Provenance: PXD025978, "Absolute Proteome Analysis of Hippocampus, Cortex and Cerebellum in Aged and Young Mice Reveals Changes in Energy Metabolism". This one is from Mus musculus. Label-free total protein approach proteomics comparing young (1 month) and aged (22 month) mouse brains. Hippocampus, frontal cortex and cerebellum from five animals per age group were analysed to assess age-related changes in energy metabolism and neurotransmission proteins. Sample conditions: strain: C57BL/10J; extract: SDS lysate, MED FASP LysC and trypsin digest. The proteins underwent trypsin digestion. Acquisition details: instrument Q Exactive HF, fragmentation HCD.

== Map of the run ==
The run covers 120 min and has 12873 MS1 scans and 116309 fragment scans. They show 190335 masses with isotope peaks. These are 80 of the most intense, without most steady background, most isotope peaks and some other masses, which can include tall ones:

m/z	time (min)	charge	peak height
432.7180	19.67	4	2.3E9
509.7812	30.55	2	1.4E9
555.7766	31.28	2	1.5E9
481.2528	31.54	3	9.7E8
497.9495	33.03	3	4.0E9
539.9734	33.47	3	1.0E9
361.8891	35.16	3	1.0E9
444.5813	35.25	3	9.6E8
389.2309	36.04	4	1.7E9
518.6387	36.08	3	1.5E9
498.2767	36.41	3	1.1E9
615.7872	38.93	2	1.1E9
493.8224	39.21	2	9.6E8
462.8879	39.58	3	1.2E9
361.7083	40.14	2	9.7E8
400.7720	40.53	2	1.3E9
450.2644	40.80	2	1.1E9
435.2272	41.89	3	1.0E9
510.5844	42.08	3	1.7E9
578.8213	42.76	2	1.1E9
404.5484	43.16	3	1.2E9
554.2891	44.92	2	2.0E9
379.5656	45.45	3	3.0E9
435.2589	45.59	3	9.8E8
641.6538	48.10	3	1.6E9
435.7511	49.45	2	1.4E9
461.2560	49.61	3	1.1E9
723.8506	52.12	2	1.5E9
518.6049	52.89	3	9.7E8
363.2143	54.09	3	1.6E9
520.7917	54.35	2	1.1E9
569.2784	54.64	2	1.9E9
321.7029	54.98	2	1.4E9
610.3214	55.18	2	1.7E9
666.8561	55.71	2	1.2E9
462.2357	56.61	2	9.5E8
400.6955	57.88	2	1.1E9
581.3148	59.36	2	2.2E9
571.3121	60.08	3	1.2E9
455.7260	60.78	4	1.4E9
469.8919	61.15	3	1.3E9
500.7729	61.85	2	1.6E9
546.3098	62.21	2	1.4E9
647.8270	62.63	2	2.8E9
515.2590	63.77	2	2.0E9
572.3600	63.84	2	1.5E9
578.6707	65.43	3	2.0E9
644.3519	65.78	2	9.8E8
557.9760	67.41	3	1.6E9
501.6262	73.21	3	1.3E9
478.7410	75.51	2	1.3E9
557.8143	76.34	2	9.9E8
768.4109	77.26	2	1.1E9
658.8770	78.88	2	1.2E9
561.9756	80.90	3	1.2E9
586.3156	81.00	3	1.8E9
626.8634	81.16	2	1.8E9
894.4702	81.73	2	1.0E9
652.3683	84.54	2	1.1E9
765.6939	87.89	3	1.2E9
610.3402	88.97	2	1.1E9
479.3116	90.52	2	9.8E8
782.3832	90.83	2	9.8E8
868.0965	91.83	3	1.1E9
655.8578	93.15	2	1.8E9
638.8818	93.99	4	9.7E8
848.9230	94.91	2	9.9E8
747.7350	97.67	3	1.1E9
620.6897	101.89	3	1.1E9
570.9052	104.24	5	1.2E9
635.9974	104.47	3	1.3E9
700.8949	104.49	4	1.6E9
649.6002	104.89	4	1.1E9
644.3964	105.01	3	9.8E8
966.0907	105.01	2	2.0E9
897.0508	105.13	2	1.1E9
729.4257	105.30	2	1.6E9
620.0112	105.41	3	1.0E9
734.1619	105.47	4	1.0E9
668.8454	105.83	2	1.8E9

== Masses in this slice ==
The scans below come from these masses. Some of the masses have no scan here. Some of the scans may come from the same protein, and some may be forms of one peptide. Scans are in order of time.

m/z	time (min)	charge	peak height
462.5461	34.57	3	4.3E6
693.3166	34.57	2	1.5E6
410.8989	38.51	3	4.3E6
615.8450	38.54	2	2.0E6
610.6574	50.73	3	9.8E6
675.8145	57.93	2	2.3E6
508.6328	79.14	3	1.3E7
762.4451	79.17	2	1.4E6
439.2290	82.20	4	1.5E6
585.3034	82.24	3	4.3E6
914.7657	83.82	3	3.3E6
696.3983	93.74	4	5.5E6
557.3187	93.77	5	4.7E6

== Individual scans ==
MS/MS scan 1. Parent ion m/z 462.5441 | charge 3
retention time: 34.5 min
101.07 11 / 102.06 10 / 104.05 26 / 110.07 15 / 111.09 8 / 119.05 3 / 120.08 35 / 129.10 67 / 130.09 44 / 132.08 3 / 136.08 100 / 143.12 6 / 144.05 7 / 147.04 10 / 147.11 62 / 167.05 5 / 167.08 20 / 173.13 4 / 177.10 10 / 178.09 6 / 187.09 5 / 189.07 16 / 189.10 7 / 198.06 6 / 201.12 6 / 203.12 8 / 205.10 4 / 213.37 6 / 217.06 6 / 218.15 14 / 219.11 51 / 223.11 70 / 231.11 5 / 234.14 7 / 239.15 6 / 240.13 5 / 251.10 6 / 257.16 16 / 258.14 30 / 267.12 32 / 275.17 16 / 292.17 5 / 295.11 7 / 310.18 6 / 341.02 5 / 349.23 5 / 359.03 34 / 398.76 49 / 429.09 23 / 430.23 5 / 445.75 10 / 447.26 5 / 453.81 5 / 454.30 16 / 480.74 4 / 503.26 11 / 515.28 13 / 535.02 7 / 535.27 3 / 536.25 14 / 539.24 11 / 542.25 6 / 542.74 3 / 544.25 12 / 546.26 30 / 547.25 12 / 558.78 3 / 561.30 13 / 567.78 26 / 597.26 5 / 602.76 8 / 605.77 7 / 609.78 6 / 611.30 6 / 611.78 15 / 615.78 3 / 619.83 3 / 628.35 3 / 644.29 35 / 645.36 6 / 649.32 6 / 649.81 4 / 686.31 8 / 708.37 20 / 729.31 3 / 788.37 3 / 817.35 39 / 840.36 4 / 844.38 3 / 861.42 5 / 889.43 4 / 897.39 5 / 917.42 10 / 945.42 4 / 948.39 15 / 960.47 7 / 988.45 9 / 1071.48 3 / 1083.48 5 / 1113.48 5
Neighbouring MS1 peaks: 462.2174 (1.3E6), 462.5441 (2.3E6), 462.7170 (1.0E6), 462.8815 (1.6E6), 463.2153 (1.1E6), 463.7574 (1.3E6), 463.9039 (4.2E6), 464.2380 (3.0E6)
Best match: YMMVDRAEDQK, 99%
Peak identities: 101.07 is imm. Q, 102.06 is imm. E, 104.05 is imm. M, 129.10 is y1-H2O, 130.09 is y1-NH3, 136.08 is imm. Y, 147.11 is y1, 187.09 is y3-NH3 2+, 257.16 is y2-H2O, 258.14 is y2-NH3, 267.12 is a2, 275.17 is y2, 295.11 is b2, 480.74 is y8 2+, 546.26 is y9 2+, 611.78 is y10 2+, 844.38 is y7-NH3, 960.47 is y8

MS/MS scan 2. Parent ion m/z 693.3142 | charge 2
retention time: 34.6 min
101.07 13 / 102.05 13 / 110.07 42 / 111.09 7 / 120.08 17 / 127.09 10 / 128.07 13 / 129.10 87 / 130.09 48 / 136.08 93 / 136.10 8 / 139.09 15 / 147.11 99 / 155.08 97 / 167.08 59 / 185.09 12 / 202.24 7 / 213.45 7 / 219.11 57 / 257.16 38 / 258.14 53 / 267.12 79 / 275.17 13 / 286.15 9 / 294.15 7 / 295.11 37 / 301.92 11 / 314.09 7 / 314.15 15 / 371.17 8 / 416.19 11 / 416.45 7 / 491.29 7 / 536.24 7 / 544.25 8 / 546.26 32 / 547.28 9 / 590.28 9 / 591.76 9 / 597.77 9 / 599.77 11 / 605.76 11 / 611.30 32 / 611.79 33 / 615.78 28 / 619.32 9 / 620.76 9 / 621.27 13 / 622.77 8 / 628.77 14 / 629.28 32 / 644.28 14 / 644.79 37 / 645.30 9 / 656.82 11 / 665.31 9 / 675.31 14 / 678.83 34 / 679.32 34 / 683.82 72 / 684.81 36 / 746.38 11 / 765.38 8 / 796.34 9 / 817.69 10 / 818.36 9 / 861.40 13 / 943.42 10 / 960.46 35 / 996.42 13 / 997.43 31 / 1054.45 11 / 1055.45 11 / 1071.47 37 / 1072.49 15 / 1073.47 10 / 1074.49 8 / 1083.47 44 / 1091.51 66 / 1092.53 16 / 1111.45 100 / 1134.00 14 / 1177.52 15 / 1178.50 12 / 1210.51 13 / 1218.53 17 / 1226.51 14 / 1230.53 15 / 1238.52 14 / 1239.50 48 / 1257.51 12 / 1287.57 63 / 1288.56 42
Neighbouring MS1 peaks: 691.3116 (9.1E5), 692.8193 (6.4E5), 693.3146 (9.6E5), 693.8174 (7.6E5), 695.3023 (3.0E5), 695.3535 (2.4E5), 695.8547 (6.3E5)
The same neutral mass as scan 1, at another charge and at about the same time. Shared peaks include that scan's b2, y1, y2, y8, y9 2+ and y10 2+.
Best match: YMMVDRAEDQK, 99%
Peak identities: 101.07 is imm. Q, 102.05 is imm. E, 129.10 is y1-H2O, 130.09 is y1-NH3, 136.08 is imm. Y, 147.11 is y1, 257.16 is y2-H2O, 258.14 is y2-NH3, 267.12 is a2, 275.17 is y2, 295.11 is b2, 546.26 is y9 2+, 590.28 is y5, 611.79 is y10 2+, 684.81 is p-NH3 2+, 746.38 is y6, 796.34 is b6, 861.40 is y7, 943.42 is y8-NH3, 960.46 is y8, 996.42 is b8, 1074.49 is y9-NH3, 1091.51 is y9, 1111.45 is b9, 1239.50 is b10

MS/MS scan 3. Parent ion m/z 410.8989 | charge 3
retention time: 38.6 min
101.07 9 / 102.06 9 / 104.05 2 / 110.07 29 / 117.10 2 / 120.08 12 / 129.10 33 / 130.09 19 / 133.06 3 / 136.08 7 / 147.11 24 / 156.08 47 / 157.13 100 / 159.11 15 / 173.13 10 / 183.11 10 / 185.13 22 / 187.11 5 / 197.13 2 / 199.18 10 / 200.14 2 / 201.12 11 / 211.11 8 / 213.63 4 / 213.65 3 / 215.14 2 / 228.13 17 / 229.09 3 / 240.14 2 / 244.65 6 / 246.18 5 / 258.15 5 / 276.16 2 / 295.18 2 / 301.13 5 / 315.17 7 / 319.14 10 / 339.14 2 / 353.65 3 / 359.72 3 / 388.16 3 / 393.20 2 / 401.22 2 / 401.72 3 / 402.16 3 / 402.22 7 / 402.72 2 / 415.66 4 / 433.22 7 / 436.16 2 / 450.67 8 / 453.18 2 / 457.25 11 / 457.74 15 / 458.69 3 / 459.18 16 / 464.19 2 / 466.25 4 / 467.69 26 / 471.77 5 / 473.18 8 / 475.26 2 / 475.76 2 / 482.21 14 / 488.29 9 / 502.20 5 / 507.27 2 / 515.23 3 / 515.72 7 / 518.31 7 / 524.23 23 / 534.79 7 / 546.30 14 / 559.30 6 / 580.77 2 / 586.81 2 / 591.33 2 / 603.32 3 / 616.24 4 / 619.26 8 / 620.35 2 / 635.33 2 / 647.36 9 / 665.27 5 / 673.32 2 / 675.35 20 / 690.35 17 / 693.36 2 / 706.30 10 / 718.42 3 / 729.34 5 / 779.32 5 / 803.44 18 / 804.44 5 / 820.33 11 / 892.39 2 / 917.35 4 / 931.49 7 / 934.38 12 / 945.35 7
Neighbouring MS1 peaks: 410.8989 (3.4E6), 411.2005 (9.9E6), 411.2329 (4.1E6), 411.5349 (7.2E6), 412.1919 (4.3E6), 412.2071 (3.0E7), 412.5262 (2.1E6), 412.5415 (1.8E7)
Best match: LSVQLSDARNK, 99%
Peak identities: 101.07 is imm. Q, 129.10 is y1-H2O, 130.09 is y1-NH3, 147.11 is y1, 173.13 is a2, 183.11 is b2-H2O, 201.12 is b2, 244.65 is y4 2+, 315.17 is SVQ internal, 402.22 is y7 2+, 457.25 is y8-H2O 2+, 457.74 is y8-NH3 2+, 466.25 is y8 2+, 488.29 is y4, 507.27 is y9-NH3 2+, 559.30 is y10 2+, 603.32 is y5, 673.32 is y6-NH3, 690.35 is y6, 803.44 is y7, 931.49 is y8

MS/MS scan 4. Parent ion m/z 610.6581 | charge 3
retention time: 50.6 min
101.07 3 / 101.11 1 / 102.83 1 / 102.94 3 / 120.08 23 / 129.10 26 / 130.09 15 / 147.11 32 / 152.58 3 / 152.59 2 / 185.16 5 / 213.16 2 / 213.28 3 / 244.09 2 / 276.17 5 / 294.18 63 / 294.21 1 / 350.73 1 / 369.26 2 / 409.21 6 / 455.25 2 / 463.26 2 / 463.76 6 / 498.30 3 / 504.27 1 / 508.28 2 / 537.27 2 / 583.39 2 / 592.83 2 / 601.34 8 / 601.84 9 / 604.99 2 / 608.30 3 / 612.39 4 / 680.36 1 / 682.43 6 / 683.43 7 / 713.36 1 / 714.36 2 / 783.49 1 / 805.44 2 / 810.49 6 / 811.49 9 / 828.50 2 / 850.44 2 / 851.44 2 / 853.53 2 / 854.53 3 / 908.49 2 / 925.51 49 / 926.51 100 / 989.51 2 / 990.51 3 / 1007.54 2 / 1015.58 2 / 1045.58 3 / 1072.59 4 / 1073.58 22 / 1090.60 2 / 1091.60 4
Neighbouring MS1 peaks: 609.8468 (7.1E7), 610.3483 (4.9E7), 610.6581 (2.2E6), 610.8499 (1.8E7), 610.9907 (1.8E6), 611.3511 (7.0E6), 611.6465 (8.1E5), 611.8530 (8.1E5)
Best match: QTLQSEQPLQVARCTK, 90%
Peak identities: 101.07 is a1, 101.11 is imm. K, 129.10 is y1-H2O, 130.09 is y1-NH3, 147.11 is y1, 508.28 is y9 2+, 604.99 is p-NH3 3+, 680.36 is y12 2+, 805.44 is y7, 1015.58 is y9
Probably mixed in: LVREIAQDFK (2+), giving 213.16 is b2, 294.18 is y2, 369.26 is b3, 409.21 is y3, 498.30 is b4, 608.30 is y5, 682.43 is b6, 810.49 is b7, 925.51 is b8, 1072.59 is b9

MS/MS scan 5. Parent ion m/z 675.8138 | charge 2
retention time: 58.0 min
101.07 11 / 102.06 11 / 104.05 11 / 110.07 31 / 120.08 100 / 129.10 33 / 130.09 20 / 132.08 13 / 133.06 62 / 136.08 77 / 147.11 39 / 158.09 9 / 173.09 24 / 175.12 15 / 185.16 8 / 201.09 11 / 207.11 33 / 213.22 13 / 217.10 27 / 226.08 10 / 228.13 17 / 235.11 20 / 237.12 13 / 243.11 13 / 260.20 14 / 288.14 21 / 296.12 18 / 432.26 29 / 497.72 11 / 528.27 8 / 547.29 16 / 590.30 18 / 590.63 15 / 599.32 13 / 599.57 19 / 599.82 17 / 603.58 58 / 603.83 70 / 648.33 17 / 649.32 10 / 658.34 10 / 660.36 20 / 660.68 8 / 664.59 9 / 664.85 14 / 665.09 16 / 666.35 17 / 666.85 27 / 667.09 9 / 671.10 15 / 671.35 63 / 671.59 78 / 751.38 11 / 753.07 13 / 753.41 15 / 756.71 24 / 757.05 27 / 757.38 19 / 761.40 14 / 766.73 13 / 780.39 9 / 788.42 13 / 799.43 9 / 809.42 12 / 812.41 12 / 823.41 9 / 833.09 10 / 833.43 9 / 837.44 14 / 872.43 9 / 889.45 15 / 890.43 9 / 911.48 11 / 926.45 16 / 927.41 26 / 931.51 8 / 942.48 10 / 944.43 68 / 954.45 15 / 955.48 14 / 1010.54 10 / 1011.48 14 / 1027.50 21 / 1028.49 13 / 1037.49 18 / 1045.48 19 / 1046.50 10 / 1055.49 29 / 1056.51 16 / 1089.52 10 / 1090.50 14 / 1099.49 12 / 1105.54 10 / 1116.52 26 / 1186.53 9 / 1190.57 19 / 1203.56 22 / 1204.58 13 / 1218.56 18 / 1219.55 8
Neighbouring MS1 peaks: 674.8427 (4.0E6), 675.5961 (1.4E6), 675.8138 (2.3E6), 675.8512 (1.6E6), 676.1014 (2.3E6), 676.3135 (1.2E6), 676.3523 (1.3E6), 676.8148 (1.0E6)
Best match: FSATPRYMTYN, 99%
Peak identities: 104.05 is imm. M, 120.08 is imm. F, 133.06 is y1, 136.08 is imm. Y, 207.11 is a2, 217.10 is b2-H2O, 235.11 is b2, 288.14 is b3-H2O, 296.12 is y2, 649.32 is PRYMT internal, 823.41 is b7, 926.45 is a8, 927.41 is y7-NH3, 944.43 is y7, 954.45 is b8, 1027.50 is a9, 1037.49 is b9-H2O, 1045.48 is y8, 1055.49 is b9, 1099.49 is y9-NH3, 1116.52 is y9, 1186.53 is y10-NH3, 1190.57 is a10, 1203.56 is y10, 1218.56 is b10

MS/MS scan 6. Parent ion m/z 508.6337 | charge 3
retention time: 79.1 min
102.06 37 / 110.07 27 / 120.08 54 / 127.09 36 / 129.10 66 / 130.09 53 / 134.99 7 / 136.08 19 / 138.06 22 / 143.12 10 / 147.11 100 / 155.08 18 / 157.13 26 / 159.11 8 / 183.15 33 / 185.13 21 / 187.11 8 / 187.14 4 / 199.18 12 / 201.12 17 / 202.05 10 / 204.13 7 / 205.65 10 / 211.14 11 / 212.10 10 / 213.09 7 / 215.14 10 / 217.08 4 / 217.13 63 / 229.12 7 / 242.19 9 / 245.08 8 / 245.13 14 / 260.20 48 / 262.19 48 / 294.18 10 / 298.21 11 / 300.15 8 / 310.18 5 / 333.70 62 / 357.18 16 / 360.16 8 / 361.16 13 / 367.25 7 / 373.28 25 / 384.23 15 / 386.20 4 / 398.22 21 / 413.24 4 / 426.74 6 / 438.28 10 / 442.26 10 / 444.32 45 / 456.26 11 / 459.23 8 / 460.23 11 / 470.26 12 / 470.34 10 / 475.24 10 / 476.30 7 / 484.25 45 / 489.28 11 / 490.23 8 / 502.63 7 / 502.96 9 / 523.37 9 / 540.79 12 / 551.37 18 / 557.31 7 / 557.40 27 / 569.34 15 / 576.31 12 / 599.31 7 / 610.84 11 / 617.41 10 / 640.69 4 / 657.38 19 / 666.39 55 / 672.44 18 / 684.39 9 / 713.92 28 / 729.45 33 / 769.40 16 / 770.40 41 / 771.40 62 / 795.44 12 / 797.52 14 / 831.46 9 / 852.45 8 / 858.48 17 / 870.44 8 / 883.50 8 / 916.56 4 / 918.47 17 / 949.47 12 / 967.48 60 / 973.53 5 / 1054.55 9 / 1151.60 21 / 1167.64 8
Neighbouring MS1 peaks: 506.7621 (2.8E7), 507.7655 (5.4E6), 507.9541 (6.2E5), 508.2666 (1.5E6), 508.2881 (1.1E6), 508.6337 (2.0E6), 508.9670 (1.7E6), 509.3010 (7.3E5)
Best match: PIRALDEGDIALLK, 99%
Peak identities: 102.06 is imm. E, 129.10 is y1-H2O, 130.09 is y1-NH3, 147.11 is y1, 157.13 is AL-CO internal, 183.15 is a2, 185.13 is AL internal, 187.14 is y3 2+, 201.12 is LD-CO internal, 211.14 is b2, 217.08 is DE-CO internal, 229.12 is LD internal, 242.19 is y2-H2O, 245.08 is DE internal, 260.20 is y2, 298.21 is IAL internal, 300.15 is ALD internal, 333.70 is b6 2+, 357.18 is GDIA internal, 367.25 is b3, 373.28 is y3, 398.22 is b7 2+, 413.24 is DIAL internal, 426.74 is b8 2+, 438.28 is b4, 444.32 is y4, 456.26 is RALD internal, 475.24 is b9-H2O 2+, 484.25 is b9 2+, 502.63 is p-H2O 3+, 502.96 is p-NH3 3+, 523.37 is a5, 540.79 is b10 2+, 551.37 is b5, 557.40 is y5, 576.31 is b11 2+, 657.38 is y12 2+, 666.39 is b6, 672.44 is y6, 713.92 is y13 2+, 729.45 is y7, 795.44 is b7, 852.45 is b8, 858.48 is y8, 949.47 is b9-H2O, 967.48 is b9, 973.53 is y9, 1151.60 is b11

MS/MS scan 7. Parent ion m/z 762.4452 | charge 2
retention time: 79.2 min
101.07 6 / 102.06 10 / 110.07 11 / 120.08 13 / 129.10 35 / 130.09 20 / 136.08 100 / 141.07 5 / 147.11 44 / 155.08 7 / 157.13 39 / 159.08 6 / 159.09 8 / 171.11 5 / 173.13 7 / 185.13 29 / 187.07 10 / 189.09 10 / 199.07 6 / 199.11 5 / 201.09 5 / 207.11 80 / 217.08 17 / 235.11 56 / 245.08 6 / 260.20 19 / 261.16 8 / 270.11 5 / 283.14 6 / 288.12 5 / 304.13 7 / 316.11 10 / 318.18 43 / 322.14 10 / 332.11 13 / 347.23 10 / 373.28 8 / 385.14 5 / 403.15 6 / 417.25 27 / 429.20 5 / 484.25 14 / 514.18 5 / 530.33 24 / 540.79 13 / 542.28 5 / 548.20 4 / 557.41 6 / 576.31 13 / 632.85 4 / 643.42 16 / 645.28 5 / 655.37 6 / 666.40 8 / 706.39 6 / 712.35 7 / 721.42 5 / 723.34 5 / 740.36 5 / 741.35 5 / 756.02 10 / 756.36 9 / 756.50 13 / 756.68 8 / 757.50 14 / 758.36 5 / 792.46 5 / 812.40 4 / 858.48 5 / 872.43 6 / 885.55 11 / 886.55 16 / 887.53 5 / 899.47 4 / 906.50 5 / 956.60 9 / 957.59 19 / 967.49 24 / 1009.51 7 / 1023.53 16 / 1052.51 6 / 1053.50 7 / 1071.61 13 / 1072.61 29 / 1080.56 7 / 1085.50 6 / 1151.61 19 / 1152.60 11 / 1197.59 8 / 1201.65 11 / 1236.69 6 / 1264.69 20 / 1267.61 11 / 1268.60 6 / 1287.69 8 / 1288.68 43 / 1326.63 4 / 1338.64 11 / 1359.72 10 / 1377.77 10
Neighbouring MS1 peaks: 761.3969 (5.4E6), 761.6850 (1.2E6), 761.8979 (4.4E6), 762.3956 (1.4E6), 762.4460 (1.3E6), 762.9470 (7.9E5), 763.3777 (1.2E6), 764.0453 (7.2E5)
The same neutral mass as scan 6, in a different charge state and at about the same time. Shared peaks include scan 6's b9 2+, b10 2+, b11, b11 2+, y1, y2, y3 and y5.
Best match: PIRALDEGDIALLK, 85%
Peak identities: 102.06 is imm. E, 129.10 is y1-H2O, 130.09 is y1-NH3, 147.11 is y1, 260.20 is y2, 373.28 is y3, 484.25 is b9 2+, 540.79 is b10 2+, 557.41 is y5, 576.31 is b11 2+, 632.85 is b12 2+, 666.40 is b6, 967.49 is b9, 1080.56 is b10, 1151.61 is b11, 1236.69 is a12, 1264.69 is b12, 1377.77 is b13

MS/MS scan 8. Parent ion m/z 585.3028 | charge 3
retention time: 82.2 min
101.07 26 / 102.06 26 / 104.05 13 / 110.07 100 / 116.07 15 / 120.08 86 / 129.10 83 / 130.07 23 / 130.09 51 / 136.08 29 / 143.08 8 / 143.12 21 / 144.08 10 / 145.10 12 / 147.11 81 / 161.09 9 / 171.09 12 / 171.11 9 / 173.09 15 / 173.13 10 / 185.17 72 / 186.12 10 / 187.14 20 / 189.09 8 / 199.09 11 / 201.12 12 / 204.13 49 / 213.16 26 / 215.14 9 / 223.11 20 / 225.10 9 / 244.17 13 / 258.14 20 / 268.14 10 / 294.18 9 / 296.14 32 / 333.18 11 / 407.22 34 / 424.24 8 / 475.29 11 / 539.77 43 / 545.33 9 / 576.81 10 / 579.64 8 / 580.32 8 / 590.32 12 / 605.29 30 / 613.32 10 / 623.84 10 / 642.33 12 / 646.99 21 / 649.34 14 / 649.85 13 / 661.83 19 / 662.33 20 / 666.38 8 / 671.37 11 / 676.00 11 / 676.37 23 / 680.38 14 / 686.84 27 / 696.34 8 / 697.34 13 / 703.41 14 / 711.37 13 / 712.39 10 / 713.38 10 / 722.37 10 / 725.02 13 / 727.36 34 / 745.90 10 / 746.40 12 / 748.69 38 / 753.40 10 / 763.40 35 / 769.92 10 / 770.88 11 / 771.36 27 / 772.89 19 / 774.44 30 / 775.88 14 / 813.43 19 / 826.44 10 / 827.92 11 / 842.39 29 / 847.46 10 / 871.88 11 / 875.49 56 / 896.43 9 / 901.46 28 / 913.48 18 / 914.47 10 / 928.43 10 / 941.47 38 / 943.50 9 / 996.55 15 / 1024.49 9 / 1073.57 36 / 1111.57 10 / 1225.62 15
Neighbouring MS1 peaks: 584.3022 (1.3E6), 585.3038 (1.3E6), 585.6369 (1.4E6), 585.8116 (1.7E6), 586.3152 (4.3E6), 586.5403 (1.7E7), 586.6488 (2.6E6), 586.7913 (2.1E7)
Best match: ARGDLEEAVHMLVEGK, 99%
Peak identities: 102.06 is imm. E, 104.05 is imm. M, 110.07 is imm. H, 129.10 is y1-H2O, 130.09 is y1-NH3, 147.11 is y1, 186.12 is y2-H2O, 204.13 is y2, 333.18 is y3, 407.22 is y7 2+, 539.77 is b10 2+, 545.33 is y5, 605.29 is b11 2+, 642.33 is b6, 661.83 is b12 2+, 662.33 is b12 2+ 13C, 676.37 is y6, 711.37 is b13 2+, 771.36 is b7, 775.88 is b14 2+, 813.43 is y7, 842.39 is b8, 913.48 is a9, 941.47 is b9

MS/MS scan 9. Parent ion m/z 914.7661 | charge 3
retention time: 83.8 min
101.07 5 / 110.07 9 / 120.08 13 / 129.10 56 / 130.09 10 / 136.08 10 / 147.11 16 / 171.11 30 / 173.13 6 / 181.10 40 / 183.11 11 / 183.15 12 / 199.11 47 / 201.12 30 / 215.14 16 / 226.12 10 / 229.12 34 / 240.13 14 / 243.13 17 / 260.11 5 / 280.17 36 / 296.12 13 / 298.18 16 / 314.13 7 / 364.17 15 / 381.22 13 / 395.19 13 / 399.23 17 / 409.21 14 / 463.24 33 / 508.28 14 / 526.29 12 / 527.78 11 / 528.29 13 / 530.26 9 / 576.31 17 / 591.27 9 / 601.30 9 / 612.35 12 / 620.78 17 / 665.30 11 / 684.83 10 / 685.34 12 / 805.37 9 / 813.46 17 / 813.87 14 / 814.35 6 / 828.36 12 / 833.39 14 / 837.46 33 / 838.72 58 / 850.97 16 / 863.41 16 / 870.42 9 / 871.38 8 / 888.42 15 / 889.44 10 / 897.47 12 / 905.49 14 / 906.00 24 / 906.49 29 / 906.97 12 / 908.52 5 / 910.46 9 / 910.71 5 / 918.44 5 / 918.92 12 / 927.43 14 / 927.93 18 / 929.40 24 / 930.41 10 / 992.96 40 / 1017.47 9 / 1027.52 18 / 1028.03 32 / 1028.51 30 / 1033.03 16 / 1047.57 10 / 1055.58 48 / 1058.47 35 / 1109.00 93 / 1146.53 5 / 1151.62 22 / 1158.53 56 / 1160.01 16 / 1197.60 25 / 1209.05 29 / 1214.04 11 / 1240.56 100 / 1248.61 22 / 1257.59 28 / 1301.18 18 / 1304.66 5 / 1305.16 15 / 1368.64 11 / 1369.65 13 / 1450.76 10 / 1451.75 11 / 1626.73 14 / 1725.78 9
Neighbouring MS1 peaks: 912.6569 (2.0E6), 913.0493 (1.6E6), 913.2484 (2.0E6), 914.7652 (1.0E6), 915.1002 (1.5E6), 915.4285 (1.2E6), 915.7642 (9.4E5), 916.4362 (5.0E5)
Best match: IDPTVTMMQVEEKPDVTYSDVGGCK, 99%
Peak identities: 101.07 is imm. Q, 129.10 is y1-H2O, 130.09 is y1-NH3, 136.08 is imm. Y, 147.11 is y1, 171.11 is PT-CO internal, 181.10 is PT-H2O internal, 199.11 is PT internal, 201.12 is a2, 229.12 is b2, 260.11 is MQ internal, 298.18 is a3, 364.17 is y4, 399.23 is PTVT internal, 409.21 is b4-H2O, 463.24 is y5, 508.28 is b5-H2O, 526.29 is b5, 530.26 is PTVTM internal, 620.78 is y12 2+, 665.30 is y7, 684.83 is y13 2+, 685.34 is y13 2+ 13C, 813.87 is y15 2+, 828.36 is y8, 838.72 is y23 3+, 863.41 is y16 2+, 918.44 is y17-H2O 2+, 918.92 is y17-NH3 2+, 927.43 is y17 2+, 927.93 is y17 2+ 13C, 929.40 is y9, 992.96 is y18 2+, 1017.47 is b9, 1058.47 is y19 2+, 1109.00 is y20 2+, 1158.53 is y21 2+, 1209.05 is y22 2+, 1240.56 is y12, 1257.59 is y23 2+, 1368.64 is y13, 1369.65 is y13 13C, 1626.73 is y15, 1725.78 is y16

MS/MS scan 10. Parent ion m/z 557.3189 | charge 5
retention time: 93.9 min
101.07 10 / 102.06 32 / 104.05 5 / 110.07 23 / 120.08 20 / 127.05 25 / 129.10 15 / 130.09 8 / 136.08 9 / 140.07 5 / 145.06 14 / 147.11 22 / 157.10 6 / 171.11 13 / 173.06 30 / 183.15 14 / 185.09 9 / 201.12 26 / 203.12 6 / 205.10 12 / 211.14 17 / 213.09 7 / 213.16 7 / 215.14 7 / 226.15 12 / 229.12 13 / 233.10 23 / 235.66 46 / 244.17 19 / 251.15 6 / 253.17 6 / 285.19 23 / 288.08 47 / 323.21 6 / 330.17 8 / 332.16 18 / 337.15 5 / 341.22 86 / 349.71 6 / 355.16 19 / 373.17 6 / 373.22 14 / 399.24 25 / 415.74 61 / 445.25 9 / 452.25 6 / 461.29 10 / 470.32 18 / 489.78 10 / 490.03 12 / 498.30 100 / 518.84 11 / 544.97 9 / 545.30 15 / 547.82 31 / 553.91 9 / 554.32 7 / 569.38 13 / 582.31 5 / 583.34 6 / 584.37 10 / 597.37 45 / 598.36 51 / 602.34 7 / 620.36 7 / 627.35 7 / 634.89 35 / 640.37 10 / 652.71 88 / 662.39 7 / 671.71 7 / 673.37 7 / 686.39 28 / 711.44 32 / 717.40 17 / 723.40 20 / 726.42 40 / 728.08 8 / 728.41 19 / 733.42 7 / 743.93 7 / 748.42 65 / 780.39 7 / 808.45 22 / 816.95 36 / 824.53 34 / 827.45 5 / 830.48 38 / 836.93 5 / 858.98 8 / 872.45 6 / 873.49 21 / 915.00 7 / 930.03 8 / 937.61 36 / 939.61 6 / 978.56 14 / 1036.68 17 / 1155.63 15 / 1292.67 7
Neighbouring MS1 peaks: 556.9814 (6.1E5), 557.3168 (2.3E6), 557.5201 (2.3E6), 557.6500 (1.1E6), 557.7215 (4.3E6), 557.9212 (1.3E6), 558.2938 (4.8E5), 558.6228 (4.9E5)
Best match: LREVVETPLLHPERFVNLGIEPPK, 99%
Peak identities: 102.06 is imm. E, 110.07 is imm. H, 120.08 is imm. F, 129.10 is y1-H2O, 130.09 is y1-NH3, 147.11 is y1, 171.11 is y3 2+, 226.15 is y2-H2O, 244.17 is y2, 253.17 is b2-NH3, 323.21 is y3-H2O, 330.17 is VET internal, 341.22 is y3, 399.24 is b3, 452.25 is y4-H2O, 461.29 is PLLH internal, 498.30 is b4, 544.97 is y14 3+, 545.30 is y14 3+ 13C, 553.91 is p-NH3 5+, 569.38 is a5, 583.34 is y5, 597.37 is b5, 620.36 is y16 3+, 640.37 is y6, 652.71 is y17 3+, 686.39 is y18 3+, 726.42 is b6, 748.42 is y13 2+, 816.95 is y14 2+, 873.49 is y15 2+, 930.03 is y16 2+, 978.56 is y17 2+

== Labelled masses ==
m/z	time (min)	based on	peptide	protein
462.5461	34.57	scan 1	YMMVDRAEDQK	Cuedc2
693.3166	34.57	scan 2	YMMVDRAEDQK	Cuedc2
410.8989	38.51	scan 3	LSVQLSDARNK	Cuedc2
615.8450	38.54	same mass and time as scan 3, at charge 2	LSVQLSDARNK	Cuedc2
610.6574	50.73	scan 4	QTLQSEQPLQVARCTK	Psmc2
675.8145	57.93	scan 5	FSATPRYMTYN	Psmc2
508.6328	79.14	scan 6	PIRALDEGDIALLK	Psmc2
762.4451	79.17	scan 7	PIRALDEGDIALLK	Psmc2
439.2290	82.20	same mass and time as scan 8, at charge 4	ARGDLEEAVHMLVEGK	Cuedc2
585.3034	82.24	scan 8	ARGDLEEAVHMLVEGK	Cuedc2
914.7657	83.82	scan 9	IDPTVTMMQVEEKPDVTYSDVGGCK	Psmc2
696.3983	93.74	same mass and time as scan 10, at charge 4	LREVVETPLLHPERFVNLGIEPPK	Psmc2
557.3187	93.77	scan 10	LREVVETPLLHPERFVNLGIEPPK	Psmc2

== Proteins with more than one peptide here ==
- Scans 1, 2, 3 and 8: 3 peptides of CUE domain-containing protein 2 (Cuedc2, Q9CXX9). These scans cover residues 83-93, 168-183 and 217-227 of its 284 residues.
- Scans 4, 5, 6, 7, 9 and 10: 5 peptides of 26S proteasome regulatory subunit 7 (Psmc2, P46471). These scans cover residues 21-34, 85-100, 157-181, 187-210 and 423-433 of its 433 residues.